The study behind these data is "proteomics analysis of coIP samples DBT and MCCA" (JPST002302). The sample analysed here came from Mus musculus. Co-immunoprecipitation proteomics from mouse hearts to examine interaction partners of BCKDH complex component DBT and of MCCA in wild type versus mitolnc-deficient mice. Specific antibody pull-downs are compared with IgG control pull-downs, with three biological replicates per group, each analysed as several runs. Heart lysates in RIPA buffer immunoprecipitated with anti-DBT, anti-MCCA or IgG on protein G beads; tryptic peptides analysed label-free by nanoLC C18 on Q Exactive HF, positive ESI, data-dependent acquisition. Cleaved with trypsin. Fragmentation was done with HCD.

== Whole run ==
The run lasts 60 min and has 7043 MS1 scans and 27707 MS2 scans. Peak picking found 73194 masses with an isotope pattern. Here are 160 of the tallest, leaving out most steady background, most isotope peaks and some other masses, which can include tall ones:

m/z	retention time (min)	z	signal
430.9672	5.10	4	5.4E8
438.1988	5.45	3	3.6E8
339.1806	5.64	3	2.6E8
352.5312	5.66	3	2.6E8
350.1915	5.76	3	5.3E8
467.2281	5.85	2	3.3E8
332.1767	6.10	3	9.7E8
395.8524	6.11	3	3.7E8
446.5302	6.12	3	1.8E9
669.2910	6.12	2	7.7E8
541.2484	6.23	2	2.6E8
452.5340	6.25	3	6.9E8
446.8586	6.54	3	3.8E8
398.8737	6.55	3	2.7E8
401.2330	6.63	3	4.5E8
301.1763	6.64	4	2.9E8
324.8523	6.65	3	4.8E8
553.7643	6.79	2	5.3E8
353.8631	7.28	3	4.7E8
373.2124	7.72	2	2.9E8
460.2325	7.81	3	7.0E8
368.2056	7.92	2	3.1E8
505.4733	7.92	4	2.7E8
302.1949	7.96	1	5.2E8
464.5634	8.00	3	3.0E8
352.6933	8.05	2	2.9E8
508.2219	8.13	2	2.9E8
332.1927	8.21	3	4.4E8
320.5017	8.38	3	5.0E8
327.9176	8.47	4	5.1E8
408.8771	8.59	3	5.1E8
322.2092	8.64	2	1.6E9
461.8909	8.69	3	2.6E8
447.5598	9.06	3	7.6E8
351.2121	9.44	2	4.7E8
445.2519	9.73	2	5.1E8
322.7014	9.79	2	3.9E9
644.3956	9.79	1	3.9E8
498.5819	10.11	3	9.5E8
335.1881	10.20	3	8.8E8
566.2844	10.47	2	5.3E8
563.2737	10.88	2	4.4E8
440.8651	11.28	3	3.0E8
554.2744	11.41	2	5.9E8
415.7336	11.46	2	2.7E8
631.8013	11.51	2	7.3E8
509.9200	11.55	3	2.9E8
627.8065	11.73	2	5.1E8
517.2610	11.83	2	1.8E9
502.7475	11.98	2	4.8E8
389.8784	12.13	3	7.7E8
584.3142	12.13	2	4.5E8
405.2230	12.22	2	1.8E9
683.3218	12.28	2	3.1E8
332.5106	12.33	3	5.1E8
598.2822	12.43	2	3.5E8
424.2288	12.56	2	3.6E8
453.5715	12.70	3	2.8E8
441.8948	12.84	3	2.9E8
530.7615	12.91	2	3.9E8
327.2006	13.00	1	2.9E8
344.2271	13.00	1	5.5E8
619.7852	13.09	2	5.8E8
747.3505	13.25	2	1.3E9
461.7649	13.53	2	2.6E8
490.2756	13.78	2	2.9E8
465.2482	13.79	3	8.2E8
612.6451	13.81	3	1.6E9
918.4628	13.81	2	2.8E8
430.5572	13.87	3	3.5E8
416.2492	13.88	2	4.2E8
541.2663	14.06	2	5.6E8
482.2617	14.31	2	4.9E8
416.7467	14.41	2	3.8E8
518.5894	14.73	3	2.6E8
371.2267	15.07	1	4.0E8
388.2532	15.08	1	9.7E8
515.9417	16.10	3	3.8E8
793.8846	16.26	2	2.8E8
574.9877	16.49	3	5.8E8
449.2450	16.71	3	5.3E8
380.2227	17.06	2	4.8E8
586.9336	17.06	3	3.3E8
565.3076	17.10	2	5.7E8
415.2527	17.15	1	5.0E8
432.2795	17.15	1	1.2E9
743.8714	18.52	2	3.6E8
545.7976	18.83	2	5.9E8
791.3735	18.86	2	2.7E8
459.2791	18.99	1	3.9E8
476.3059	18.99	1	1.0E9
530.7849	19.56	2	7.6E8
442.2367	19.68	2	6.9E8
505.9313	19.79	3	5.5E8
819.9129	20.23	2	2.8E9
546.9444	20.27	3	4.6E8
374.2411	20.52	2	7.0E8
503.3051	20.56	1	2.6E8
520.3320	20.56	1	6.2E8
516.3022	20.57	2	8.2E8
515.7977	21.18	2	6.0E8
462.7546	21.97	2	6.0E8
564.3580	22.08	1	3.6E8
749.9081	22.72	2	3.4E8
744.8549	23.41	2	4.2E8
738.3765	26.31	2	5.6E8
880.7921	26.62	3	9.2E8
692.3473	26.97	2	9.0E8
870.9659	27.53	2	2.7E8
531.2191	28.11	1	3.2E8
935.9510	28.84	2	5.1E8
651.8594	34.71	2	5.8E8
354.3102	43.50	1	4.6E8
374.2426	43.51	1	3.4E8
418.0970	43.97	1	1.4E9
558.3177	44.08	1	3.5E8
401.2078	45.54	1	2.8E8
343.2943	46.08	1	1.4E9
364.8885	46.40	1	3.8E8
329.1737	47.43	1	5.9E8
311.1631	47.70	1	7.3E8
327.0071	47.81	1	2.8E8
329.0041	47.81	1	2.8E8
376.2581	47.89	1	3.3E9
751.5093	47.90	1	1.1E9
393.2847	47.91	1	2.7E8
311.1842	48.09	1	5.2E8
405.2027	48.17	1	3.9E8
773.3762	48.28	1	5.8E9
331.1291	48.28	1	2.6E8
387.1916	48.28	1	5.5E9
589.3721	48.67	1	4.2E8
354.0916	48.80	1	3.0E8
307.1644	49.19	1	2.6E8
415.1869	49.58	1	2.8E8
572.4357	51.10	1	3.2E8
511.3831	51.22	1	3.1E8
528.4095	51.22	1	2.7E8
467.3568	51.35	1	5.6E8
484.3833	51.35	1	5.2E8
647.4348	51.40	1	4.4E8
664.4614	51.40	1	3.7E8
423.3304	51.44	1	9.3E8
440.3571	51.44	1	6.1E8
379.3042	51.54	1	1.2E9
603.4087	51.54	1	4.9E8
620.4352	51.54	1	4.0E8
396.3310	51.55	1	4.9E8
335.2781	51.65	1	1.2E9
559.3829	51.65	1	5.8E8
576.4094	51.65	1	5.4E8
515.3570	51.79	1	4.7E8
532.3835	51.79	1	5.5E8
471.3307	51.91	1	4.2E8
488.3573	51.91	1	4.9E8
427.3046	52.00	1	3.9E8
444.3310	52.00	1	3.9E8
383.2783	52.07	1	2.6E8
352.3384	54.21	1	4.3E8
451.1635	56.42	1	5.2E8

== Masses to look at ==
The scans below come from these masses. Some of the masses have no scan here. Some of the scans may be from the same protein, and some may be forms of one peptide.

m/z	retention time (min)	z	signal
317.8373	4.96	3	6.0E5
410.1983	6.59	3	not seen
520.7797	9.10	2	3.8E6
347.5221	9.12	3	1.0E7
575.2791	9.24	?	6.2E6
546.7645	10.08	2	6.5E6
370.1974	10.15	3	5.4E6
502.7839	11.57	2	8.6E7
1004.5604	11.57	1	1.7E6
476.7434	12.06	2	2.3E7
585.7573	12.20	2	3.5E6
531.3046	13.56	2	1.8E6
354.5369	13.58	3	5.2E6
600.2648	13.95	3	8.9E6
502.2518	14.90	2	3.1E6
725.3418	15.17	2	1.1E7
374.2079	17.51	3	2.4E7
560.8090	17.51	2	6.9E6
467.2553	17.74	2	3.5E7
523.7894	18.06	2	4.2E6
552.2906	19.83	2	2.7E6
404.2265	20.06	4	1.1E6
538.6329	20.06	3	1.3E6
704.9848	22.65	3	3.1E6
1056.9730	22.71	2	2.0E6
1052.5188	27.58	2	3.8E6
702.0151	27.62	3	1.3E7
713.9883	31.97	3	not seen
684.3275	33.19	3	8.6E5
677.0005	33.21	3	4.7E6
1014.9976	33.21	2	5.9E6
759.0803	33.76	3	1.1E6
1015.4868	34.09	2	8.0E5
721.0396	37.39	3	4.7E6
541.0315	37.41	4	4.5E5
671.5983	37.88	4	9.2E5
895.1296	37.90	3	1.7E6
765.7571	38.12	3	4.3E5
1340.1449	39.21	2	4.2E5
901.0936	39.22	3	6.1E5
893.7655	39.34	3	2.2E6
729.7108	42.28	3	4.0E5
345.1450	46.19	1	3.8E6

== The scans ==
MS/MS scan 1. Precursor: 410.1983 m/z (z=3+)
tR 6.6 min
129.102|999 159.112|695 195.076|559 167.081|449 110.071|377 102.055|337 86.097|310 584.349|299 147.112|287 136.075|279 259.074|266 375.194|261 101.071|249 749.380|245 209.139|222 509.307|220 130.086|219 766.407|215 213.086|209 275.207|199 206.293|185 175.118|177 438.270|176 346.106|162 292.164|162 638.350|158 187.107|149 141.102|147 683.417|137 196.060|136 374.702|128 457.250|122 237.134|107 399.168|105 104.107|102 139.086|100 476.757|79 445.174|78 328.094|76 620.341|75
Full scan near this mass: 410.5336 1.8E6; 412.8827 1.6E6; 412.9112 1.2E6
Ion assignments:
y1 +K	147.112
y2 +K	275.207
y3 +Y	438.270
y4 +A	509.307
y5 +E	638.350
y6 +Q	766.407
y8++ +SV	476.757
y1-H2O	129.102
y1-NH3	130.086
y5-H2O	620.341
y6-NH3	749.380
y6-H2O++	374.702
y6-NH3++	375.194
b2-CH4SO	213.086
b2-H2O	259.074
b3-H2O	346.106
b4-H2O	445.174
a1	102.055
Q immonium	101.071
Y immonium	136.075
Candidate peptides: {"EM[Oxidation]SVQEAYKK": "near certain"}
From: Desmoplakin (Dsp, E9Q557)

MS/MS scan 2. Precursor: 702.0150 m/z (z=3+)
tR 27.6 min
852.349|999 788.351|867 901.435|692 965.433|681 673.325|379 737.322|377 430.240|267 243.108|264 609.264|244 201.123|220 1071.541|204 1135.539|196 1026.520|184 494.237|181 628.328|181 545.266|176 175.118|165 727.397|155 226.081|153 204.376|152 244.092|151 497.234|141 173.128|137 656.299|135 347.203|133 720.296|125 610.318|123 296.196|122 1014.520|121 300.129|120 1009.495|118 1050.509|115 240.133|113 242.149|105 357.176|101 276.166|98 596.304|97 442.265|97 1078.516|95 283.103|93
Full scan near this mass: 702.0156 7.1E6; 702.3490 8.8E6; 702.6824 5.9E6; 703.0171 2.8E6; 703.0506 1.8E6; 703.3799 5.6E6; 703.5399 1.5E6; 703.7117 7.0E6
Ion assignments:
y1 +R	175.118
y2 +T	276.166
y3 +A	347.203
y4 +M[Oxidation]	494.237
y5 +D	609.264
y6 +Q	737.322
y7 +D	852.349
y8 +I	965.433
y9 +L	1078.516
y10 +G	1135.539
b2 +LS	201.123
b4 +LQ	442.265
b6 +DA	628.328
b7 +V	727.397
b10 +NQG	1026.520
y4-CH4SO	430.240
y5-CH4SO	545.266
y6-CH4SO	673.325
y6-NH3	720.296
y7-CH4SO	788.351
y8-CH4SO	901.435
y9-CH4SO	1014.520
y10-CH4SO	1071.541
b3-H2O	296.196
b6-H2O	610.318
b10-NH3	1009.495
a2	173.128
internal LQ	242.149
internal NQ	243.108
internal QD	244.092
internal NQG	300.129
internal LQD	357.176
Candidate peptides: {"LSLQDAVNQGLIDQDM[Oxidation]ATR": "near certain"}
From: Desmoplakin (Dsp, E9Q557)

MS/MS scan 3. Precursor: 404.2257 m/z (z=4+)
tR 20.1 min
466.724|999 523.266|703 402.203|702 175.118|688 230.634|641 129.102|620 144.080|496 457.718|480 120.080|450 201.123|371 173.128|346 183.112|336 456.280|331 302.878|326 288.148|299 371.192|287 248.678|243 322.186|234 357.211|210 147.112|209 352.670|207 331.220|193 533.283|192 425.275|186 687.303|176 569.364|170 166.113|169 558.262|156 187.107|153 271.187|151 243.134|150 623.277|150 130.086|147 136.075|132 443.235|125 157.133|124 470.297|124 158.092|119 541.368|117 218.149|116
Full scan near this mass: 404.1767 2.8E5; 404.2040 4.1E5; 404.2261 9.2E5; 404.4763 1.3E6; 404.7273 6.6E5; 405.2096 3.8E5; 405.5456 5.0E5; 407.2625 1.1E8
Ion assignments:
y1 +R	175.118
y2 +R	331.220
y2++	166.113
y3++ +E	230.634
y4++ +D	288.148
y5++ +E	352.670
y6++ +V	402.203
y7++ +Q[Deamidated]	466.724
y8++ +L	523.266
b3 +LKD	357.211
b4 +V	456.280
b5 +L	569.364
y1-NH3	158.092
y3-NH3	443.235
y4-NH3	558.262
y5-NH3	687.303
y7-H2O++	457.718
a5	541.368
internal LQ[Deamidated]	243.134
Candidate peptides: {"LKDVLLQ[Deamidated]VEDERR": "near certain"}
From: Myosin-9 (Myh9, Q8VDD5)

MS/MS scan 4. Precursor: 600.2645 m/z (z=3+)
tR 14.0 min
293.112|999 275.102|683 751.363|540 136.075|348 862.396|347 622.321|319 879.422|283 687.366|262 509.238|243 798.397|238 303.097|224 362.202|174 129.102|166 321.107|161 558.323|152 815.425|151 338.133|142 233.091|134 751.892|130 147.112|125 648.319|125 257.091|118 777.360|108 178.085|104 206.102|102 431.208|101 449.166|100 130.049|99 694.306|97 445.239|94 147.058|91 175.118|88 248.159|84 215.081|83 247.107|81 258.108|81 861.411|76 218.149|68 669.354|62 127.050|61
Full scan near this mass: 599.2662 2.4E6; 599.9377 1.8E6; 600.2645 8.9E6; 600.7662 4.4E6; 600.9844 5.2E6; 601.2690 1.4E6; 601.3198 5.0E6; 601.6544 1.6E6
Ion assignments:
y1 +K	147.112
y2 +A	218.149
y6	648.319
y7 +E	777.360
y1-H2O	129.102
b2-NH3	275.102
b6-NH3++	338.133
Candidate peptides: {"KM[Dioxidation]EDGVGC[Carbamidomethyl]LETAEEAK": "long shot"}
From: Myosin-9 (Myh9, Q8VDD5), if the peptide is right

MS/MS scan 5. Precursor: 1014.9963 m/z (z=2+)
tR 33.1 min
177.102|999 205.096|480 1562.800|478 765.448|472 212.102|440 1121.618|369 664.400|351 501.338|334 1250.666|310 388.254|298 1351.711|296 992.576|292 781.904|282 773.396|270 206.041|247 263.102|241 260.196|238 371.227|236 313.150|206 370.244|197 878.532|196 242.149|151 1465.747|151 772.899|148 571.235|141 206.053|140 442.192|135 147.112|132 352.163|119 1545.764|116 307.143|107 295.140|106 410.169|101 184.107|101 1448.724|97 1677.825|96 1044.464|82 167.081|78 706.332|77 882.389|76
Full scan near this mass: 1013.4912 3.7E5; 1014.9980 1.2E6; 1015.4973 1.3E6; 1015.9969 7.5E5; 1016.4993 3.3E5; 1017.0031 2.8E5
Ion assignments:
y1 +K	147.112
y2 +L	260.196
y3 +Q	388.254
y4 +L	501.338
y5 +Y	664.400
y6 +T	765.448
y7 +L	878.532
y8 +N	992.576
y9 +E	1121.618
y10 +E	1250.666
y11 +T	1351.711
y12 +N	1465.747
y13 +P	1562.800
y13++	781.904
y14 +D	1677.825
b2 +GF	205.096
b3 +F	352.163
y3-H2O	370.244
y3-NH3	371.227
y12-NH3	1448.724
y13-NH3	1545.764
y13-H2O++	772.899
y13-NH3++	773.396
a2	177.102
internal PN-CO	184.107
internal PN	212.102
internal LQ	242.149
internal FD	263.102
internal PNT-H2O	295.140
internal PNT	313.150
internal FFD	410.169
internal PNTE	442.192
internal PNTEE	571.235
Candidate peptides: {"GFFDPNTEENLTYLQLK": "near certain"}
From: Desmoplakin (Dsp, E9Q557)

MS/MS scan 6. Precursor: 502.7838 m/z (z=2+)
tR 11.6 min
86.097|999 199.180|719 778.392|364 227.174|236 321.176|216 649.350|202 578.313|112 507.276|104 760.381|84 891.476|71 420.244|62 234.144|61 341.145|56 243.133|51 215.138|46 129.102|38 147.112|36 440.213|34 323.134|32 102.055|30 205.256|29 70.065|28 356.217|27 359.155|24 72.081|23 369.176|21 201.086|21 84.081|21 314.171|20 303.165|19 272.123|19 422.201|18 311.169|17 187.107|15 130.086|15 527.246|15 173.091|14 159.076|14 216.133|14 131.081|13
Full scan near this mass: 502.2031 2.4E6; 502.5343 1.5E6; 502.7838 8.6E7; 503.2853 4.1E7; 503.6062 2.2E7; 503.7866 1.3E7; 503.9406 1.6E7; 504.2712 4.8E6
Ion assignments:
y1 +K	147.112
y2 +S	234.144
y3 +S	321.176
y4 +V	420.244
y5 +S	507.276
y6 +A	578.313
y7 +A	649.350
y8 +E	778.392
y9 +L	891.476
b2 +LL	227.174
b3 +E	356.217
y1-H2O	129.102
y1-NH3	130.086
y2-H2O	216.133
y3-H2O	303.165
y8-H2O	760.381
a2	199.180
internal AS-CO	131.081
internal AS	159.076
internal EA-CO	173.091
internal SV	187.107
internal EA	201.086
internal LE-CO	215.138
internal LE	243.133
internal EAA	272.123
internal LEA	314.171
internal EAAS	359.155
V immonium	72.081
K-NH3 immonium	84.081
L/I immonium	86.097
E immonium	102.055
Candidate peptides: {"LLEAASVSSK": "near certain"}
From: Desmoplakin (Dsp, E9Q557)

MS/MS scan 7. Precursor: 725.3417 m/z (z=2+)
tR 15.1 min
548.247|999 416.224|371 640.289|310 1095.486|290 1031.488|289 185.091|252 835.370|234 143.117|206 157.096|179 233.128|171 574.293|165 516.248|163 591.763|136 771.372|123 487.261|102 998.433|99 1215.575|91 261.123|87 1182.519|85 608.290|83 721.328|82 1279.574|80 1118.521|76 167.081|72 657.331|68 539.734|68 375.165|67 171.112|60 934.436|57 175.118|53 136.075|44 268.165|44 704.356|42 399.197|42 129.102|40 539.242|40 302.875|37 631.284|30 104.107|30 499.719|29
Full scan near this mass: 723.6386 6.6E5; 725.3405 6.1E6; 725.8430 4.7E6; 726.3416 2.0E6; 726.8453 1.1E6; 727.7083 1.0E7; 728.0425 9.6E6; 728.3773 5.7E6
Ion assignments:
y1 +R	175.118
y4 +PGS	416.224
y5 +A	487.261
y6 +S	574.293
y7 +M[Oxidation]	721.328
y8 +N	835.370
y9 +Y	998.433
y9++	499.719
y10 +P	1095.486
y10++	548.247
y11 +S	1182.519
y11++	591.763
y12 +P	1279.574
y12++	640.289
b2 +GL	171.112
b3 +P	268.165
y4-NH3	399.197
y7-CH4SO	657.331
y8-CH4SO	771.372
y9-CH4SO	934.436
y10-CH4SO	1031.488
y10-CH4SO++	516.248
y10-H2O++	539.242
y10-NH3++	539.734
y11-CH4SO	1118.521
y12-CH4SO	1215.575
y12-CH4SO++	608.290
y12-H2O++	631.284
a2	143.117
internal PS-CO	157.096
internal PS-H2O	167.081
internal PS	185.091
internal PY-CO	233.128
internal PY	261.123
internal PYN	375.165
Y immonium	136.075
Candidate peptides: {"GLPSPYNM[Oxidation]SAPGSR": "near certain"}
From: Desmoplakin (Dsp, E9Q557)

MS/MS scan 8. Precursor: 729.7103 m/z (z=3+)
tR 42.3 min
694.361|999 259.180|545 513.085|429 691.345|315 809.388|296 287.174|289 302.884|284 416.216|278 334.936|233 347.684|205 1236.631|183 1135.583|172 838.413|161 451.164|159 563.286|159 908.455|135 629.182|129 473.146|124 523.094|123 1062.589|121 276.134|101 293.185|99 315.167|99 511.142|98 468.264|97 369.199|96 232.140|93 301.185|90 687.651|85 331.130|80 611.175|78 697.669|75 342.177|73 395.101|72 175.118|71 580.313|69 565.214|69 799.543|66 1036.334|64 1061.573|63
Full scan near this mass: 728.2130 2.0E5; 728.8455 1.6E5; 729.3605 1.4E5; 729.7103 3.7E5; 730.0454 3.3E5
Ion assignments:
y1 +R	175.118
y2 +G	232.140
y3 +H	369.199
y4 +V	468.264
y6 +PE	694.361
y6++	347.684
y7 +D	809.388
y8 +V	908.455
y11 +GGL	1135.583
y12 +T	1236.631
b2 +[Delta:H(2)C(2)]-FL	287.174
b3 +E	416.216
b4 +F	563.286
b5 +Q	691.345
b6 +F	838.413
a2	259.180
internal FQ	276.134
Candidate peptides: {"[Delta:H(2)C(2)]-FLEFQFLTGGLVDPEVHGR": "very likely"}
From: Desmoplakin (Dsp, E9Q557)

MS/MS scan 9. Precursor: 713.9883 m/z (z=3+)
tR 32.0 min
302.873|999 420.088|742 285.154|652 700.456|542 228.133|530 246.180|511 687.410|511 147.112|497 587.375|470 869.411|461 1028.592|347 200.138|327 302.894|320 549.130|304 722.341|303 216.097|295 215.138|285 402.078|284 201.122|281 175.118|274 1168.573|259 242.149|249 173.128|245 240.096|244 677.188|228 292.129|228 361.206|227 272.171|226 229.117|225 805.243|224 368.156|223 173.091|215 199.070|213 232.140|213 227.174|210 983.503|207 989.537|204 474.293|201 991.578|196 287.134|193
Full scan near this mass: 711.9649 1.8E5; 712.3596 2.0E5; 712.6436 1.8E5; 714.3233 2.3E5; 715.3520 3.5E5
Ion assignments:
y1 +K	147.112
y2 +V	246.180
y3 +D	361.206
y4 +L	474.293
y5 +L	587.375
y6 +I	700.456
y8 +YQ	991.578
b3 +C[Pyro-carbamidomethyl]EM[Oxidation]	420.088
b4 +E	549.130
b5 +Q	677.188
b6 +Q	805.243
b3-H2O	402.078
Candidate peptides: {"C[Pyro-carbamidomethyl]EM[Oxidation]EQQSQEYQILLDVK": "likely"}
From: Keratin, type I cytoskeletal 16 (KRT16, P08779, Homo sapiens) (or a close relative), a common contaminant, if the peptide is right

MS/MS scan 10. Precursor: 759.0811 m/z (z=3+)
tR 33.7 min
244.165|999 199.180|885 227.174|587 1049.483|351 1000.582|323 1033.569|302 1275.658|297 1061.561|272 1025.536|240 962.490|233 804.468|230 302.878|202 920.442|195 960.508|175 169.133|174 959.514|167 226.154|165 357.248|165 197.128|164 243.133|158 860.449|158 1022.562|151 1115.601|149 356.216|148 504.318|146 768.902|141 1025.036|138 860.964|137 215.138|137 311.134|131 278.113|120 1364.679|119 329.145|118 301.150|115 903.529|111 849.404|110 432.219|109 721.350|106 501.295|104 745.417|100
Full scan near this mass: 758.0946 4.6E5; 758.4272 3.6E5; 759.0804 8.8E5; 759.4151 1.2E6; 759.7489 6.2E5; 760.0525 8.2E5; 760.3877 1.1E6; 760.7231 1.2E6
Ion assignments: none made
Candidate peptides: unknown

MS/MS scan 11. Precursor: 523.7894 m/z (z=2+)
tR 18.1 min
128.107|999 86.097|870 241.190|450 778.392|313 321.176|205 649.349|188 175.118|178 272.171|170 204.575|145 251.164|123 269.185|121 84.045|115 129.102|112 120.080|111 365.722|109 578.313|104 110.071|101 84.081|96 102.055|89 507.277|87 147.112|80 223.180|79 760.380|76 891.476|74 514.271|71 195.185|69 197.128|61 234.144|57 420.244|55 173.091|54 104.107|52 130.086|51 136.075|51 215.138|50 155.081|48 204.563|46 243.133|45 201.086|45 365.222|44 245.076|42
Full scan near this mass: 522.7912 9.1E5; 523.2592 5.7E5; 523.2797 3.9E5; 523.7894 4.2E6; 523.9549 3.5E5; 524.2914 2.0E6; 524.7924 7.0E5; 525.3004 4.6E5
Compared with scan 6, the neutral mass is about 42.01 Da heavier. The peaks in common include scan 6's y2, y3, y4, y5, y6, y7, y8 and y9. Moved by the same mass: that scan's b2 to 269.185.
Ion assignments:
y1 +K	147.112
y2 +S	234.144
y3 +S	321.176
y4 +V	420.244
y5 +S	507.277
y6 +A	578.313
y7 +A	649.349
y8 +E	778.392
y9 +L	891.476
b2 +[Acetyl]-LL	269.185
y1-H2O	129.102
y1-NH3	130.086
y8-H2O	760.380
a1	128.107
a2	241.190
internal EA-CO	173.091
internal EA	201.086
internal LE-CO	215.138
internal LE	243.133
E-H2O immonium	84.045
K-NH3 immonium	84.081
L/I immonium	86.097
E immonium	102.055
Candidate peptides: {"[Acetyl]-LLEAASVSSK": "very likely"}
From: Desmoplakin (Dsp, E9Q557)

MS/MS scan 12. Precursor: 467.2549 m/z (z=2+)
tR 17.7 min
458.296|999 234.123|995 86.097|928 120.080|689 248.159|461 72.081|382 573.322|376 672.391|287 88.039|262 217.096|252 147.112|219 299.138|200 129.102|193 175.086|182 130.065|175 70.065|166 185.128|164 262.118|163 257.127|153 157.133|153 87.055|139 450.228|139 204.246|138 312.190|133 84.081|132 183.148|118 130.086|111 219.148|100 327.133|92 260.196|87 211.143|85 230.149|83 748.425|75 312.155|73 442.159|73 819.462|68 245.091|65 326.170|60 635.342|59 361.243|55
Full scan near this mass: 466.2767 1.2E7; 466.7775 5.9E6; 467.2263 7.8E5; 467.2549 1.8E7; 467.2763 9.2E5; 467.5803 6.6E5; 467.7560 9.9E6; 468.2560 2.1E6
Ion assignments:
y1 +K	147.112
y2 +T	248.159
y3 +I	361.243
y4 +P	458.296
y5 +D	573.322
y6 +V	672.391
y7 +F	819.462
b2 +NF	262.118
y1-H2O	129.102
y1-NH3	130.086
y2-H2O	230.149
b2-NH3	245.091
a1	87.055
a2	234.123
internal PI-CO	183.148
internal PI	211.143
internal VDP	312.155
internal PIT	312.190
internal DPI	326.170
P immonium	70.065
V immonium	72.081
K-NH3 immonium	84.081
L/I immonium	86.097
D immonium	88.039
F immonium	120.080
Candidate peptides: {"NFVDPITK": "near certain"}
From: Desmoplakin (Dsp, E9Q557)

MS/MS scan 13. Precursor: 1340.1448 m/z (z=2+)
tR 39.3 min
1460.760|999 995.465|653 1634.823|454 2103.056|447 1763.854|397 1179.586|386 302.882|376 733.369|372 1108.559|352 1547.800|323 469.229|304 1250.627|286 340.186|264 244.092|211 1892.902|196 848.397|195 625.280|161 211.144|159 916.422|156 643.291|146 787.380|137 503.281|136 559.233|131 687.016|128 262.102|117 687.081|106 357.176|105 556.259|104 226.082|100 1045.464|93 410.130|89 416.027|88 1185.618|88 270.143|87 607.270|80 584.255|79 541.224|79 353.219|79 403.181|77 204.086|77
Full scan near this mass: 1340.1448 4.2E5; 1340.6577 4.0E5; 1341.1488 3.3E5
Ion assignments:
y4	503.281
y6 +TE	733.369
y7 +D	848.397
y8 +F	995.465
y10 +AI	1179.586
y11 +A	1250.627
y13 +PI	1460.760
y14 +S	1547.800
y15 +S	1634.823
y16 +E	1763.854
y17 +E	1892.902
y19 +PL	2103.056
b3 +SSS	262.102
b8	787.380
b9 +E	916.422
b10 +E	1045.464
b3-H2O	244.092
b4-H2O	357.176
b6-H2O	559.233
internal PL	211.144
internal PLE	340.186
internal PIAA	353.219
internal SLSD	403.181
internal PLEE	469.229
internal PLEES	556.259
internal PLEESS	643.291
Candidate peptides: {"SSSLSDPLEESSPIAAIFDTENLEK": "near certain"}
From: Desmoplakin (Dsp, E9Q557)

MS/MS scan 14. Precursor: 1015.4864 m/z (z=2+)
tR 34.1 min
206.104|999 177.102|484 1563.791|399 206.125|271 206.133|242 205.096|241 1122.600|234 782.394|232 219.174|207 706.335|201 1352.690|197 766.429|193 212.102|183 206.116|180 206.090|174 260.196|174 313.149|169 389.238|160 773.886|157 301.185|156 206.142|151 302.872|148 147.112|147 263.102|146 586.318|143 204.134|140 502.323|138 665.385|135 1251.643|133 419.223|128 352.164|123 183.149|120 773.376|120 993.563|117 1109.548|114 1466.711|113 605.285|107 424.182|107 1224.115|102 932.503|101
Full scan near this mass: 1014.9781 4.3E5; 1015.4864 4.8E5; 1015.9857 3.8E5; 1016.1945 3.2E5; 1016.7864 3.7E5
Relative to scan 5, this peptide measures about 0.98 Da heavier. Shared peaks include scan 5's b2, b3, y1 and y2. Moved by the same mass: scan 5's y3 to 389.238, y4 to 502.323, y5 to 665.385, y6 to 766.429, y8 to 993.563.
Ion assignments:
y1 +K	147.112
y2 +L	260.196
y3 +Q[Deamidated]	389.238
y4 +L	502.323
y5 +Y	665.385
y6 +T	766.429
y8 +NL	993.563
y9 +E	1122.600
y10 +E	1251.643
y11 +T	1352.690
y13 +PN	1563.791
y13++	782.394
b2 +GF	205.096
b3 +F	352.164
y13-NH3++	773.886
a2	177.102
internal PN	212.102
internal FD	263.102
internal PNT	313.149
Candidate peptides: {"GFFDPNTEENLTYLQ[Deamidated]LK": "near certain"}
From: Desmoplakin (Dsp, E9Q557)

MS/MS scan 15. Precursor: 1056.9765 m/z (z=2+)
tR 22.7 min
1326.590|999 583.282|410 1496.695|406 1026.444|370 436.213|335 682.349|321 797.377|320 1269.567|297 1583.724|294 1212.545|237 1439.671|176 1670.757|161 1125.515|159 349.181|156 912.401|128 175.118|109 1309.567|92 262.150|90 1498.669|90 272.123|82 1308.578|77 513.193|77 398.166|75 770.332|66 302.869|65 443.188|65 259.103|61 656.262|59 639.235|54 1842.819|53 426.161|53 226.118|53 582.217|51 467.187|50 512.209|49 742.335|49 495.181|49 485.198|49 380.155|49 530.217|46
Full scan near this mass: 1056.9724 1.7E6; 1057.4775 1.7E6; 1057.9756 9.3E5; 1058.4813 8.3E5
Ion assignments:
y1 +R	175.118
y2 +S	262.150
y3 +S	349.181
y4 +S	436.213
y5 +F	583.282
y6 +V	682.349
y7 +D	797.377
y8 +D	912.401
y9 +N	1026.444
y10 +V	1125.515
y11 +S	1212.545
y12 +G	1269.567
y13 +G	1326.590
y14 +L	1439.671
y15 +G	1496.695
y16 +S	1583.724
y17 +S	1670.757
b3 +N[Deamidated]GV	272.123
b5 +GN	443.188
b6 +S	530.217
y13-H2O	1308.578
y13-NH3	1309.567
b5-NH3	426.161
b6-H2O	512.209
b6-NH3	513.193
b8-H2O	656.262
b9-NH3	770.332
internal GNS	259.103
Candidate peptides: {"N[Deamidated]GVGNSSGLGGSVNDDVFSSSR": "very likely"}
From: Desmoplakin (Dsp, E9Q557)

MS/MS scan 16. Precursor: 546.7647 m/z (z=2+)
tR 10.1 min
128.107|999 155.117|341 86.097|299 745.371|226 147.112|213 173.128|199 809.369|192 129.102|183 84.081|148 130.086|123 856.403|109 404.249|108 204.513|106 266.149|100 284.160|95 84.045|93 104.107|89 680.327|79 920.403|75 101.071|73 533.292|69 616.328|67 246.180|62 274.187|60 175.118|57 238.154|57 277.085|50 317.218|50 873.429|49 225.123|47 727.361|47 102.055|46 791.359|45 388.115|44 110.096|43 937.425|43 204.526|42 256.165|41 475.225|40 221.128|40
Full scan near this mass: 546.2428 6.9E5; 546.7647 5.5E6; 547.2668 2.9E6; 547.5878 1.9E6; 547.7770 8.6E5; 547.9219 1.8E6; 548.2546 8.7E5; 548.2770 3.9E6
Ion assignments:
y1 +K	147.112
y2 +V	246.180
y3 +A	317.218
y4 +S	404.249
y5 +E	533.292
y6 +M[Oxidation]	680.327
y7 +E	809.369
y8 +Q	937.425
b2 +[Acetyl]-LQ	284.160
y1-H2O	129.102
y1-NH3	130.086
y6-CH4SO	616.328
y7-CH4SO	745.371
y7-H2O	791.359
y8-CH4SO	873.429
y8-NH3	920.403
b2-H2O	266.149
a1	128.107
a2	256.165
internal EM[Oxidation]	277.085
E-H2O immonium	84.045
K-NH3 immonium	84.081
L/I immonium	86.097
Q immonium	101.071
E immonium	102.055
Candidate peptides: {"[Acetyl]-LQEM[Oxidation]ESAVK": "very likely"}
From: Myosin-9 (Myh9, Q8VDD5)

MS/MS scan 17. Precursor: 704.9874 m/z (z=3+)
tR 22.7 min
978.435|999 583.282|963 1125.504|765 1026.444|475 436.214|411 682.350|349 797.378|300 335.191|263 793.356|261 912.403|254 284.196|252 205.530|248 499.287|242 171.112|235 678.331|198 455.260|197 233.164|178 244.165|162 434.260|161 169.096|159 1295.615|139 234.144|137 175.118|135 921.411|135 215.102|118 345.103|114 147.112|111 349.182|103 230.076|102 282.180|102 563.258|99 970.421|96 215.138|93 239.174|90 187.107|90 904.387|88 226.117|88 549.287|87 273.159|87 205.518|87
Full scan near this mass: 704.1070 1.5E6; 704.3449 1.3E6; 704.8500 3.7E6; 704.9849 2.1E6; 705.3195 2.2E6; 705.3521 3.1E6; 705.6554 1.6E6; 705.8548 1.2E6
Same neutral mass as scan 15, at another charge and at about the same time. The peaks in common include that scan's y3, y4, y5, y6, y7, y8, y9 and y10.
Ion assignments:
y1 +R	175.118
y3 +SS	349.182
y4 +S	436.214
y5 +F	583.282
y6 +V	682.350
y7 +D	797.378
y8 +D	912.403
y9 +N	1026.444
y10 +V	1125.504
y10++	563.258
y19++	921.411
b12-H2O	970.421
internal SV-H2O	169.096
internal GL	171.112
internal SV	187.107
internal DV	215.102
internal ND	230.076
internal NDD	345.103
Candidate peptides: {"N[Deamidated]GVGNSSGLGGSVNDDVFSSSR": "likely", "NGVGNSSGLGGSVNDDVFSSSR with an M+1 precursor": "long shot"}
The 1 Da shift has two readings: isotope or deamidation.
From: Desmoplakin (Dsp, E9Q557), if the peptide is right

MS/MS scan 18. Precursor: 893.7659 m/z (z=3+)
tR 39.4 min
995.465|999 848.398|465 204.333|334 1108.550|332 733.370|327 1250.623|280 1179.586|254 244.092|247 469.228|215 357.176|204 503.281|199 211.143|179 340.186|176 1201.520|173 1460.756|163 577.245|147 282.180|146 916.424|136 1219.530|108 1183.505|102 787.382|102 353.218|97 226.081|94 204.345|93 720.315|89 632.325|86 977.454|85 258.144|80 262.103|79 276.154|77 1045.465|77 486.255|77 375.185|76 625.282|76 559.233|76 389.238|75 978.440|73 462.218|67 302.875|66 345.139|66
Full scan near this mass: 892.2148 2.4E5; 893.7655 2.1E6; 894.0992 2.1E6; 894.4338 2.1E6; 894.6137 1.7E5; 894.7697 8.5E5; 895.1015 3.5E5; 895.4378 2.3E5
Same neutral mass as scan 13, at another charge and at about the same time. The peaks in common include that scan's b10, y4, y6, y7, y8, y10, y11 and y13.
Ion assignments:
y2 +EK	276.154
y3 +L	389.238
y4 +N	503.281
y5 +E	632.325
y6 +T	733.370
y7 +D	848.398
y8 +F	995.465
y9 +I	1108.550
y10 +A	1179.586
y11 +A	1250.623
y13 +PI	1460.756
b3 +SSS	262.103
b4 +L	375.185
b5 +S	462.218
b6 +D	577.245
b8 +PL	787.382
b9 +E	916.424
b10 +E	1045.465
b12 +SS	1219.530
y2-H2O	258.144
y4-NH3	486.255
y8-H2O	977.454
y8-NH3	978.440
b3-H2O	244.092
b4-H2O	357.176
b6-H2O	559.233
b12-H2O	1201.520
internal PL	211.143
internal PIA	282.180
internal PLE	340.186
internal TEN	345.139
internal PIAA	353.218
internal PLEE	469.228
Candidate peptides: {"SSSLSDPLEESSPIAAIFDTENLEK": "near certain"}
From: Desmoplakin (Dsp, E9Q557)

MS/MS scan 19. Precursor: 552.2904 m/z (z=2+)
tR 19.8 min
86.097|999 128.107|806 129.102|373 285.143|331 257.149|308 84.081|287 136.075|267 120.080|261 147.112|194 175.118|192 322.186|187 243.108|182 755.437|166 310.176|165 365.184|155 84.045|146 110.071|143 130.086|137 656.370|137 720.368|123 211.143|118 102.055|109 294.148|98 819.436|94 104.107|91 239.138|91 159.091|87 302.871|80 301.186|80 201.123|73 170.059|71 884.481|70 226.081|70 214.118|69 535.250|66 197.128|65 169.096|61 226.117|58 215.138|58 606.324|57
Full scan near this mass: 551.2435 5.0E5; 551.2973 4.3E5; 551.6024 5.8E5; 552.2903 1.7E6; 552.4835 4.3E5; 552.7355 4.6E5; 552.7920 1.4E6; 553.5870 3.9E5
Ion assignments:
y1 +K	147.112
y2 +M[Oxidation]	294.148
y3 +A	365.184
y5 +LQ	606.324
y6 +N	720.368
y7 +V	819.436
b2 +[Acetyl]-LE	285.143
y1-H2O	129.102
y1-NH3	130.086
y3-CH4SO	301.186
y6-CH4SO	656.370
y7-CH4SO	755.437
y8-CH4SO	884.481
a1	128.107
a2	257.149
internal VN	214.118
E-H2O immonium	84.045
K-NH3 immonium	84.081
L/I immonium	86.097
E immonium	102.055
Candidate peptides: {"[Acetyl]-LEVNLQAM[Oxidation]K": "very likely"}
From: Myosin-9 (Myh9, Q8VDD5)

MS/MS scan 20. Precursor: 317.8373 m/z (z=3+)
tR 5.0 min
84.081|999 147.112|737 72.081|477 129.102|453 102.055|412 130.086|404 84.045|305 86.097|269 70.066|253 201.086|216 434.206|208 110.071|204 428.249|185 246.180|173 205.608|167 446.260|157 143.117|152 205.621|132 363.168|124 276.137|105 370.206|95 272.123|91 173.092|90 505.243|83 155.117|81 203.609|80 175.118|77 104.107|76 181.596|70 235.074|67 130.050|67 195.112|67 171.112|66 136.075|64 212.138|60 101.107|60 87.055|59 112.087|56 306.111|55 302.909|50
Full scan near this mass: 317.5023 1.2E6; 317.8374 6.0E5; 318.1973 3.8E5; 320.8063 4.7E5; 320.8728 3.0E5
Ion assignments:
y1 +K	147.112
y2 +V	246.180
y4 +EA	446.260
b2 +KM[Oxidation]	276.137
b3 +S	363.168
b4 +A	434.206
b5 +A	505.243
y1-H2O	129.102
y1-NH3	130.086
y4-H2O	428.249
b2-CH4SO	212.138
b4-CH4SO	370.206
a1	101.107
internal AAE	272.123
internal M[Oxidation]SA	306.111
V immonium	72.081
E-H2O immonium	84.045
K-NH3 immonium	84.081
E immonium	102.055
Candidate peptides: {"KM[Oxidation]SAAEAVK with an M+1 precursor": "near certain"}
From: Desmoplakin (Dsp, E9Q557)

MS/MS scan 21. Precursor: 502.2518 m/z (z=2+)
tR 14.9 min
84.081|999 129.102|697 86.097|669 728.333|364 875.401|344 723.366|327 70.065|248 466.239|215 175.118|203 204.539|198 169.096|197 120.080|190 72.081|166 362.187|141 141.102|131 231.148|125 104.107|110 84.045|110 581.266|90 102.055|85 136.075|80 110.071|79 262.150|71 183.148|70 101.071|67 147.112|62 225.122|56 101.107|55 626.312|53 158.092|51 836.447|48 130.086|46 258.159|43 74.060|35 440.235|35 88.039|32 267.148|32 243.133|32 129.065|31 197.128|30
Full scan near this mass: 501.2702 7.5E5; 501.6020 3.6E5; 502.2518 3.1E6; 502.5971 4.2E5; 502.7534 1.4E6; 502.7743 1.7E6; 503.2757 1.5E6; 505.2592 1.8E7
Ion assignments:
y1 +R	175.118
y3 +QY	466.239
y4 +D	581.266
y5 +F	728.333
y6 +F	875.401
y1-NH3	158.092
b2-H2O	258.159
a1	101.107
Q-NH3 immonium	84.045
K-NH3 immonium	84.081
D immonium	88.039
Q immonium	101.071
F immonium	120.080
Y immonium	136.075
Candidate peptides: {"KFFDQYR": "near certain"}
From: Desmoplakin (Dsp, E9Q557)
Likely interfering peptide: APLPWQHR, charge 2, m/z 502.77; its peaks: b2 169.096, y3 440.235, y4 626.312, y5 723.366, y6 836.447

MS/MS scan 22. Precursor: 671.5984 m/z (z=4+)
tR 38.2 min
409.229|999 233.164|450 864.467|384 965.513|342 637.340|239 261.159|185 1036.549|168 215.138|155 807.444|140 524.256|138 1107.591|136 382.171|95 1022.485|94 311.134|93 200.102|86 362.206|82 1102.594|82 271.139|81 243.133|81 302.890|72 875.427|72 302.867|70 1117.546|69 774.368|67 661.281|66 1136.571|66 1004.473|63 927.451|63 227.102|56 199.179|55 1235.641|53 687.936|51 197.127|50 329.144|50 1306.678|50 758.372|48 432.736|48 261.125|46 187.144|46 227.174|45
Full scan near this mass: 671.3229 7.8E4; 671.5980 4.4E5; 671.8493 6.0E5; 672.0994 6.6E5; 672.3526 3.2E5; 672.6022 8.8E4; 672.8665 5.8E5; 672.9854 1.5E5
Ion assignments:
y3 +PHR	409.229
y4 +D	524.256
y5 +I	637.340
y7 +GI	807.444
y8 +G	864.467
y8++	432.736
y9 +T	965.513
y10 +A	1036.549
y11 +A	1107.591
y12 +Q	1235.641
y13 +A	1306.678
b2 +FI	261.159
b3 +T	362.206
b9	1022.485
b7-H2O	758.372
b9-H2O	1004.473
a2	233.164
internal IT-CO	187.144
internal IT-H2O	197.127
internal LL-CO	199.179
internal AQ	200.102
internal IT	215.138
internal PE	227.102
internal LL	227.174
internal LE	243.133
internal M[Oxidation]L	261.125
internal AQA	271.139
internal EAQ-H2O	311.134
internal EAQ	329.144
internal PESTVM[Oxidation]	661.281
Candidate peptides: {"FITPESTVM[Oxidation]LLEAQAATGGIIDPHR": "near certain"}
From: Desmoplakin (Dsp, E9Q557)

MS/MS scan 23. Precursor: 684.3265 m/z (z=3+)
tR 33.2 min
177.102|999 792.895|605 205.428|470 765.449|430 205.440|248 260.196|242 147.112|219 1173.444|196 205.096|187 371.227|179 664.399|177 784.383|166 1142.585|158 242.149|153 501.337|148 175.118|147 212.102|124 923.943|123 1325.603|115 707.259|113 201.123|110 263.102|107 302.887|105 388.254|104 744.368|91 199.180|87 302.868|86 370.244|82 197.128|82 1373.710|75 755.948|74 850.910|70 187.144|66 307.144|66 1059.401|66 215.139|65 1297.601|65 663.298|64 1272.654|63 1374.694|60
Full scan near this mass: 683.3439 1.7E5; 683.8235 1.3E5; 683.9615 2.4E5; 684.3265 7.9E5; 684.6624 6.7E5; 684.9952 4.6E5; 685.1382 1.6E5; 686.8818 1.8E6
Against scan 5, this peptide measures about 21.98 Da heavier. Shared peaks include that scan's b2, y1, y2, y3, y4, y5 and y6. Moved by the same mass, divided by the ion's charge: that scan's y13++ to 792.895.
Ion assignments:
y1 +K	147.112
y2 +L	260.196
y3 +Q	388.254
y4 +L	501.337
y5 +Y	664.399
y6 +T	765.449
y12++	744.368
y13++ +P	792.895
y15++ +FD	923.943
b2 +GF	205.096
b9	1059.401
b10 +N	1173.444
y3-H2O	370.244
y3-NH3	371.227
y13-NH3++	784.383
a2	177.102
internal LT-CO	187.144
internal LT-H2O	197.128
internal PN	212.102
internal LT	215.139
internal LQ	242.149
internal FD	263.102
internal PNTE[Cation:Na]EN	707.259
Candidate peptides: {"GFFDPNTEENLTYLQLK + a sodium ion in place of a proton (+21.982 Da) (site open)": "very likely"}
From: Desmoplakin (Dsp, E9Q557)

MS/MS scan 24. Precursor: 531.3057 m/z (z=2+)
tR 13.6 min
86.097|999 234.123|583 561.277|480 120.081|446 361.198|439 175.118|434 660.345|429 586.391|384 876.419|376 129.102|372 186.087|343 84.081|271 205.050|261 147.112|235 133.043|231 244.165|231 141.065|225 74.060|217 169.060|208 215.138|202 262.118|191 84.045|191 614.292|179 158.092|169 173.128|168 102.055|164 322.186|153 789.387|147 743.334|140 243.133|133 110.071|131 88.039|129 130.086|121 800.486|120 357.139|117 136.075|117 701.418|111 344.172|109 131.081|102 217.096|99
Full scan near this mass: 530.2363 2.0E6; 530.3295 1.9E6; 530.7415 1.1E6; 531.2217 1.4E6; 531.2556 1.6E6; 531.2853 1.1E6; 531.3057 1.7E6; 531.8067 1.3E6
Against scan 12, the neutral mass is about 128.10 Da heavier. Shared peaks include scan 12's b2 and y1. Moved by the same mass: scan 12's y4 to 586.391 (y5 here), y5 to 701.418 (y6 here), y6 to 800.486 (y7 here).
Ion assignments:
y1 +K	147.112
y5	586.391
y6 +D	701.418
y7 +V	800.486
b2 +NF	262.118
y1-H2O	129.102
y1-NH3	130.086
a2	234.123
T immonium	74.060
K-NH3 immonium	84.081
L/I immonium	86.097
D immonium	88.039
F immonium	120.081
Candidate peptides: {"NFVDPITKK": "very likely"}
From: Desmoplakin (Dsp, E9Q557)

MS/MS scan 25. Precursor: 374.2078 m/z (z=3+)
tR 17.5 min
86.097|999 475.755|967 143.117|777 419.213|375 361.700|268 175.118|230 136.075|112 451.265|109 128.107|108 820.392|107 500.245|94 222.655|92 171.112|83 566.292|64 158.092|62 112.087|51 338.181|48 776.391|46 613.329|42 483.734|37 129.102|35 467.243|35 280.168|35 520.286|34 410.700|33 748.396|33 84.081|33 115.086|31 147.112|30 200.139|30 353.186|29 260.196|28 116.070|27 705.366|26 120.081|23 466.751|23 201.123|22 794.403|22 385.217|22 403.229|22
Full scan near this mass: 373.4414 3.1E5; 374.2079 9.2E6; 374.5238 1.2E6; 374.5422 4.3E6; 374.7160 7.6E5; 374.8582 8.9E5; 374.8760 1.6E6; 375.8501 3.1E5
Ion assignments:
y1 +R	175.118
y2 +Y	338.181
y3 +L	451.265
y4 +D	566.292
y5++ +R	361.700
y6++ +D	419.213
y7++ +I	475.755
b2 +GL	171.112
y1-NH3	158.092
y5-NH3	705.366
y5-NH3++	353.186
y6-NH3	820.392
y6-NH3++	410.700
y7-H2O++	466.751
y7-NH3++	467.243
a2	143.117
internal IDR	385.217
internal IDRD	500.245
L/I immonium	86.097
R-NH3 immonium	112.087
Y immonium	136.075
Candidate peptides: {"GLIDRDLYR": "near certain"}
From: Desmoplakin (Dsp, E9Q557)

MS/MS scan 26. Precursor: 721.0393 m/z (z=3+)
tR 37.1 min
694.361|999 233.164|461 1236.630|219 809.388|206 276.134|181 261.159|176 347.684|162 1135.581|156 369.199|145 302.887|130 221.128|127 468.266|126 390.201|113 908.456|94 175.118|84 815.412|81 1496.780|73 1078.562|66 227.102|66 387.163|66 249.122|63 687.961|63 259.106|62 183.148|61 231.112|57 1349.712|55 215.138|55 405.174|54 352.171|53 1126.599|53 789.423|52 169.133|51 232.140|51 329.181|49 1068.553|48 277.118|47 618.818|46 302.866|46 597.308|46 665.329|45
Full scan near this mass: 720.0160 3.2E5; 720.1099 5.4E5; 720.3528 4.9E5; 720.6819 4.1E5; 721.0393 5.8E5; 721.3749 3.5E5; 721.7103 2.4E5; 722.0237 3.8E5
Against scan 8, the neutral mass is about 26.01 Da lighter. Shared peaks include that scan's y3, y4, y6, y6++, y7, y8, y11 and y12. Shifted by that mass: that scan's b2 to 261.159, b3 to 390.201, b5 to 665.329.
Ion assignments:
y1 +R	175.118
y2 +G	232.140
y3 +H	369.199
y4 +V	468.266
y5 +E	597.308
y6 +P	694.361
y6++	347.684
y7 +D	809.388
y8 +V	908.456
y10 +GL	1078.562
y11 +G	1135.581
y12 +T	1236.630
y12++	618.818
y13 +L	1349.712
y14 +F	1496.780
b2 +FL	261.159
b3 +E	390.201
b5 +FQ	665.329
y3-NH3	352.171
a2	233.164
internal LT	215.138
internal PE	227.102
internal EF-CO	249.122
internal EF-H2O	259.106
internal FQ	276.134
internal EF	277.118
internal LTGG	329.181
internal EFQ-H2O	387.163
internal EFQ	405.174
Candidate peptides: {"FLEFQFLTGGLVDPEVHGR": "near certain"}
From: Desmoplakin (Dsp, E9Q557)

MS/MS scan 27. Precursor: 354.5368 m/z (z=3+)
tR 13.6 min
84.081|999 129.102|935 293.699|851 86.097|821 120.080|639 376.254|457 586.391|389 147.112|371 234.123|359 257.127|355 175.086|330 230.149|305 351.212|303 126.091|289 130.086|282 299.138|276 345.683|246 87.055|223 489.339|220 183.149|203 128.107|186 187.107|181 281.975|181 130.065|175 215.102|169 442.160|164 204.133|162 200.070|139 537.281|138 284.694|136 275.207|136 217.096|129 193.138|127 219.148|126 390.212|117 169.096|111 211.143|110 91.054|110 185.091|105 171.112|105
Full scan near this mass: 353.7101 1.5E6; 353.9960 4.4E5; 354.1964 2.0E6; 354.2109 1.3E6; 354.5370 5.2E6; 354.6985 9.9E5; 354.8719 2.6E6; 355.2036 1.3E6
Compared with scan 12, this peptide measures about 128.09 Da heavier. Shared peaks include scan 12's y1. Moved by the same mass: that scan's y2 to 376.254 (y3 here), y3 to 489.339 (y4 here), y4 to 586.391 (y5 here).
Ion assignments:
y1 +K	147.112
y2 +K	275.207
y3 +T	376.254
y4 +I	489.339
y5 +P	586.391
y5++	293.699
y6++ +D	351.212
y1-H2O	129.102
y1-NH3	130.086
y5-H2O++	284.694
a1	87.055
a2	234.123
internal PI-CO	183.149
internal VD-CO	187.107
internal PI	211.143
internal VD	215.102
internal TK	230.149
K-NH3 immonium	84.081
L/I immonium	86.097
F immonium	120.080
Candidate peptides: {"NFVDPITKK": "near certain"}
From: Desmoplakin (Dsp, E9Q557)

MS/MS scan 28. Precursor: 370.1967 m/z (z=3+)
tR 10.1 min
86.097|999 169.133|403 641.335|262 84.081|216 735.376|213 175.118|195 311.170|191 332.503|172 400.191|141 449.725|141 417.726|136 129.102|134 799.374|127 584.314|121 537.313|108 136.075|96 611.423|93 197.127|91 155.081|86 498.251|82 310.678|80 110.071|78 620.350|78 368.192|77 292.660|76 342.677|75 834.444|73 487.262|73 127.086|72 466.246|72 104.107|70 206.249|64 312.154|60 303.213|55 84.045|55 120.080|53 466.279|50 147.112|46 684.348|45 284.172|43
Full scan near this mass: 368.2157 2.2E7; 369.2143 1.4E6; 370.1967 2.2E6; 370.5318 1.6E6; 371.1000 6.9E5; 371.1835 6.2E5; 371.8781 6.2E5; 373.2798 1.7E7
Ion assignments:
y1 +R	175.118
y2 +K	303.213
y3 +Y	466.279
y4 +A	537.313
y5 +M[Oxidation]	684.348
y5++	342.677
y6 +D	799.374
y6++	400.191
y7++ +V	449.725
y8++ +P	498.251
y8+++	332.503
y5-CH4SO	620.350
y5-CH4SO++	310.678
y6-CH4SO	735.376
y6-CH4SO++	368.192
y7-CH4SO	834.444
y7-CH4SO++	417.726
internal PVD	312.154
K-NH3 immonium	84.081
L/I immonium	86.097
Y immonium	136.075
Candidate peptides: {"LPVDM[Oxidation]AYKR": "near certain"}
From: Desmoplakin (Dsp, E9Q557)

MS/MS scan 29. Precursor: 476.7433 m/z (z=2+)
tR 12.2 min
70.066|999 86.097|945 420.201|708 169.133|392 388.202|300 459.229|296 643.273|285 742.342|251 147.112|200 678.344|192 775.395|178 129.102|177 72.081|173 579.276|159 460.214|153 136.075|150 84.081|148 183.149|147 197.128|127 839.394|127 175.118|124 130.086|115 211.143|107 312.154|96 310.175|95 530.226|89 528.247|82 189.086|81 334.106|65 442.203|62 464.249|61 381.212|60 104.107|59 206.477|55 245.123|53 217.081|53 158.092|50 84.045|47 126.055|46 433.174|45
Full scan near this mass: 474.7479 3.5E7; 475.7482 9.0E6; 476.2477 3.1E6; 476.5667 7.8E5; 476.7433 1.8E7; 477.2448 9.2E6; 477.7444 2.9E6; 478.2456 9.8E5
Compared with scan 28, this peptide measures about 156.10 Da lighter. Shifted by that mass: that scan's y2 to 147.112 (y1 here), y3 to 310.175 (y2 here), y4 to 381.212 (y3 here), y5 to 528.247 (y4 here), y6 to 643.273 (y5 here).
Ion assignments:
y1 +K	147.112
y2 +Y	310.175
y3 +A	381.212
y4 +M[Oxidation]	528.247
y5 +D	643.273
y6 +V	742.342
y7 +P	839.394
y7++	420.201
b2 +LP	211.143
y1-H2O	129.102
y1-NH3	130.086
y4-CH4SO	464.249
y5-CH4SO	579.276
y6-CH4SO	678.344
y7-CH4SO	775.395
y7-CH4SO++	388.202
a2	183.149
internal PV-CO	169.133
internal PV	197.128
internal PVD	312.154
internal DM[Oxidation]A	334.106
internal VDM[Oxidation]A	433.174
internal PVDM[Oxidation]A	530.226
P immonium	70.066
V immonium	72.081
K-NH3 immonium	84.081
L/I immonium	86.097
Y immonium	136.075
Candidate peptides: {"LPVDM[Oxidation]AYK": "near certain"}
From: Desmoplakin (Dsp, E9Q557)

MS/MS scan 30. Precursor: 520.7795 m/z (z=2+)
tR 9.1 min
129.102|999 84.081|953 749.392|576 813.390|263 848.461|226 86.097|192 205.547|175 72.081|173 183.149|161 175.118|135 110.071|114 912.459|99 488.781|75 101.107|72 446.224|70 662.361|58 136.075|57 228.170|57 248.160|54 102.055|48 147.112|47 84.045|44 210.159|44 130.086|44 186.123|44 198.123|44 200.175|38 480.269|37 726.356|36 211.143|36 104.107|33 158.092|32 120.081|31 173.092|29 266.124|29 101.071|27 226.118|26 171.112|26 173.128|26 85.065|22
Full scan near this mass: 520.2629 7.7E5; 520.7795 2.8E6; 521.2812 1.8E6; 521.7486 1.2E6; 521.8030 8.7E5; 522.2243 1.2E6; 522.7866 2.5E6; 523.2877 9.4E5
Ion assignments:
y1 +R	175.118
y5	726.356
y6 +S	813.390
y7 +V	912.459
b2 +KV	228.170
y1-NH3	158.092
y5-CH4SO	662.361
y6-CH4SO	749.392
y7-CH4SO	848.461
b2-H2O	210.159
b2-NH3	211.143
a1	101.107
a2	200.175
prec-CH4SO++	488.781
V immonium	72.081
Q-NH3 immonium	84.045
K-NH3 immonium	84.081
L/I immonium	86.097
Q immonium	101.071
Y immonium	136.075
Candidate peptides: {"KVSYM[Oxidation]QLR": "near certain"}
From: Desmoplakin (Dsp, E9Q557)

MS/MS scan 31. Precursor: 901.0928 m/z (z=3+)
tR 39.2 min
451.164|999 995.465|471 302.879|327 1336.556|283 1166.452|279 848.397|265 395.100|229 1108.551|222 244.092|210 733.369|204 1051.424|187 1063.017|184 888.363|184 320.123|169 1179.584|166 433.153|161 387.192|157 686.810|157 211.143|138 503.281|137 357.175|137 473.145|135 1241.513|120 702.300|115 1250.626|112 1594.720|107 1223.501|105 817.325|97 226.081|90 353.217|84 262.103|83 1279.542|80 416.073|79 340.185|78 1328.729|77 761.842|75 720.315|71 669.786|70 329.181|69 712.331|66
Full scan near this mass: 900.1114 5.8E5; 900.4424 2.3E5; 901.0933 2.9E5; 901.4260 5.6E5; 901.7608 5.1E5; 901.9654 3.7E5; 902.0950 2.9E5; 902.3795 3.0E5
Ion assignments:
y4	503.281
y6 +TE	733.369
y7 +D	848.397
y8 +F	995.465
y9 +I	1108.551
y10 +A	1179.584
y11 +A	1250.626
y19++	1063.017
b3 +SSS	262.103
b12	1241.513
b3-H2O	244.092
b4-H2O	357.175
b12-H2O	1223.501
internal PIAA	353.217
Candidate peptides: {"SSSLSDPLEESSPIAAIFDTENLEK plus a sodium ion in place of a proton (+21.982 Da), site not determined": "toss-up"}
From: Desmoplakin (Dsp, E9Q557), if the peptide is right

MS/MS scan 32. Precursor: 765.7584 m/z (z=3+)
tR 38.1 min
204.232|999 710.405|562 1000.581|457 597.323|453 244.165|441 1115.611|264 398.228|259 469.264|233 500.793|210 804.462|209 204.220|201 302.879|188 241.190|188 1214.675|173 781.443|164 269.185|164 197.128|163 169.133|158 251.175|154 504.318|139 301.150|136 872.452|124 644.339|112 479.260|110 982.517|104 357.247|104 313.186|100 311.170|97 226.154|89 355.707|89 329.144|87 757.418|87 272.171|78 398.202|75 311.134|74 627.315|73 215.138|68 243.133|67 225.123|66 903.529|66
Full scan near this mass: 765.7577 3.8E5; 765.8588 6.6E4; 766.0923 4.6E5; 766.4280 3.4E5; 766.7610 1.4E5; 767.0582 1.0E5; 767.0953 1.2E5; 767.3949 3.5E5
Ion assignments:
y2 +PK	244.165
y3 +L	357.247
y4 +F	504.318
y7 +NSV	804.462
y8 +V	903.529
y9 +P	1000.581
y9++	500.793
y10 +D	1115.611
y11 +V	1214.675
b2 +[Acetyl]-LL	269.185
b3 +E	398.228
b4 +A	469.264
b5 +Q	597.323
b6 +L	710.405
b7 +A	781.443
b10 +SGG	982.517
y2-H2O	226.154
b2-H2O	251.175
a2	241.190
internal PV-CO	169.133
internal PV	197.128
internal LE-CO	215.138
internal LE-H2O	225.123
internal LE	243.133
internal VNS	301.150
internal EAQ-H2O	311.134
internal PVN	311.170
internal AQL	313.186
internal EAQ	329.144
internal PVNS	398.202
internal PVNSVF	644.339
Candidate peptides: {"[Acetyl]-LLEAQLASGGVVDPVNSVFLPK": "very likely"}
From: Desmoplakin (Dsp, E9Q557)

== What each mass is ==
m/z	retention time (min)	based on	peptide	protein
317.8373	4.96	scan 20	KM[Oxidation]SAAEAVK with an M+1 precursor	Dsp
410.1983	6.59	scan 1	EM[Oxidation]SVQEAYKK	Dsp
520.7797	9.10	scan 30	KVSYM[Oxidation]QLR	Dsp
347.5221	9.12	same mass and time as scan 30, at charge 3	KVSYM[Oxidation]QLR	Dsp
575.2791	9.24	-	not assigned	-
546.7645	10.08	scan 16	[Acetyl]-LQEM[Oxidation]ESAVK	Myh9
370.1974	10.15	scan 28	LPVDM[Oxidation]AYKR	Dsp
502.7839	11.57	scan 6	LLEAASVSSK	Dsp
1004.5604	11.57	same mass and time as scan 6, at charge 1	LLEAASVSSK	Dsp
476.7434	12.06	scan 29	LPVDM[Oxidation]AYK	Dsp
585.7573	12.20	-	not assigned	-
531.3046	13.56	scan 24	NFVDPITKK	Dsp
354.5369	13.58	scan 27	NFVDPITKK	Dsp
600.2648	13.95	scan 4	KM[Dioxidation]EDGVGC[Carbamidomethyl]LETAEEAK (only a guess)	Myh9, if the peptide is right
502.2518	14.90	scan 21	KFFDQYR	Dsp
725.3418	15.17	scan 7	GLPSPYNM[Oxidation]SAPGSR	Dsp
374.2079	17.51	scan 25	GLIDRDLYR	Dsp
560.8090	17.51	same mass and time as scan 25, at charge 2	GLIDRDLYR	Dsp
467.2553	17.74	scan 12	NFVDPITK	Dsp
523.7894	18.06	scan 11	[Acetyl]-LLEAASVSSK	Dsp
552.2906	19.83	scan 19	[Acetyl]-LEVNLQAM[Oxidation]K	Myh9
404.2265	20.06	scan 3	LKDVLLQ[Deamidated]VEDERR	Myh9
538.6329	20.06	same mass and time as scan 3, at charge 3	LKDVLLQ[Deamidated]VEDERR	Myh9
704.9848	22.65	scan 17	N[Deamidated]GVGNSSGLGGSVNDDVFSSSR (uncertain)	Dsp, if the peptide is right
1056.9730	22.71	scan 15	N[Deamidated]GVGNSSGLGGSVNDDVFSSSR	Dsp
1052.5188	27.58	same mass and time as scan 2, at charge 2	LSLQDAVNQGLIDQDM[Oxidation]ATR	Dsp
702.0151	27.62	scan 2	LSLQDAVNQGLIDQDM[Oxidation]ATR	Dsp
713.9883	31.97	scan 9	C[Pyro-carbamidomethyl]EM[Oxidation]EQQSQEYQILLDVK (uncertain)	KRT16 of Homo sapiens (or a close relative), a contaminant, if the peptide is right
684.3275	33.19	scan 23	GFFDPNTEENLTYLQLK and a sodium ion in place of a proton (+21.982 Da), position not fixed by the fragments	Dsp
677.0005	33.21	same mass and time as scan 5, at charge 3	GFFDPNTEENLTYLQLK	Dsp
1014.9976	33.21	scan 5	GFFDPNTEENLTYLQLK	Dsp
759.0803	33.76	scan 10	not assigned	-
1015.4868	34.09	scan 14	GFFDPNTEENLTYLQ[Deamidated]LK	Dsp
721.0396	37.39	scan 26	FLEFQFLTGGLVDPEVHGR	Dsp
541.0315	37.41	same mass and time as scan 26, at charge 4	FLEFQFLTGGLVDPEVHGR	Dsp
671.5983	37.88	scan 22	FITPESTVM[Oxidation]LLEAQAATGGIIDPHR	Dsp
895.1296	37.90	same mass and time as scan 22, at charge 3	FITPESTVM[Oxidation]LLEAQAATGGIIDPHR	Dsp
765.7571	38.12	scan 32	[Acetyl]-LLEAQLASGGVVDPVNSVFLPK	Dsp
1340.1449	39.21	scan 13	SSSLSDPLEESSPIAAIFDTENLEK	Dsp
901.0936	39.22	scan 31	SSSLSDPLEESSPIAAIFDTENLEK and a sodium ion in place of a proton (+21.982 Da), position not fixed by the fragments (only a guess)	Dsp, if the peptide is right
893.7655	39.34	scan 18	SSSLSDPLEESSPIAAIFDTENLEK	Dsp
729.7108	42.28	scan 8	[Delta:H(2)C(2)]-FLEFQFLTGGLVDPEVHGR	Dsp
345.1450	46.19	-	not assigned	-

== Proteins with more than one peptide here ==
- Scans 1, 2, 5, 6, 7, 8, 11, 12, 13, 14, 15, 18, 20, 21, 22, 23, 24, 25, 26, 27, 28, 29, 30 and 32: 18 peptides of Desmoplakin (Dsp, E9Q557). These scans cover residues 2051-2075, 2136-2157, 2164-2172, 2183-2199, 2398-2406, 2426-2442, 2488-2497, 2554-2560, 2577-2598, 2618-2642, 2681-2699, 2718-2726, 2738-2756 and 2814-2837 of its 2883 residues. Scans 17 and 31 may belong here too.
- Scans 3, 16 and 19: 3 peptides of Myosin-9 (Myh9, Q8VDD5). These scans cover residues 1558-1566, 1794-1802 and 1844-1856 of its 1960 residues. Scan 4 may belong here too.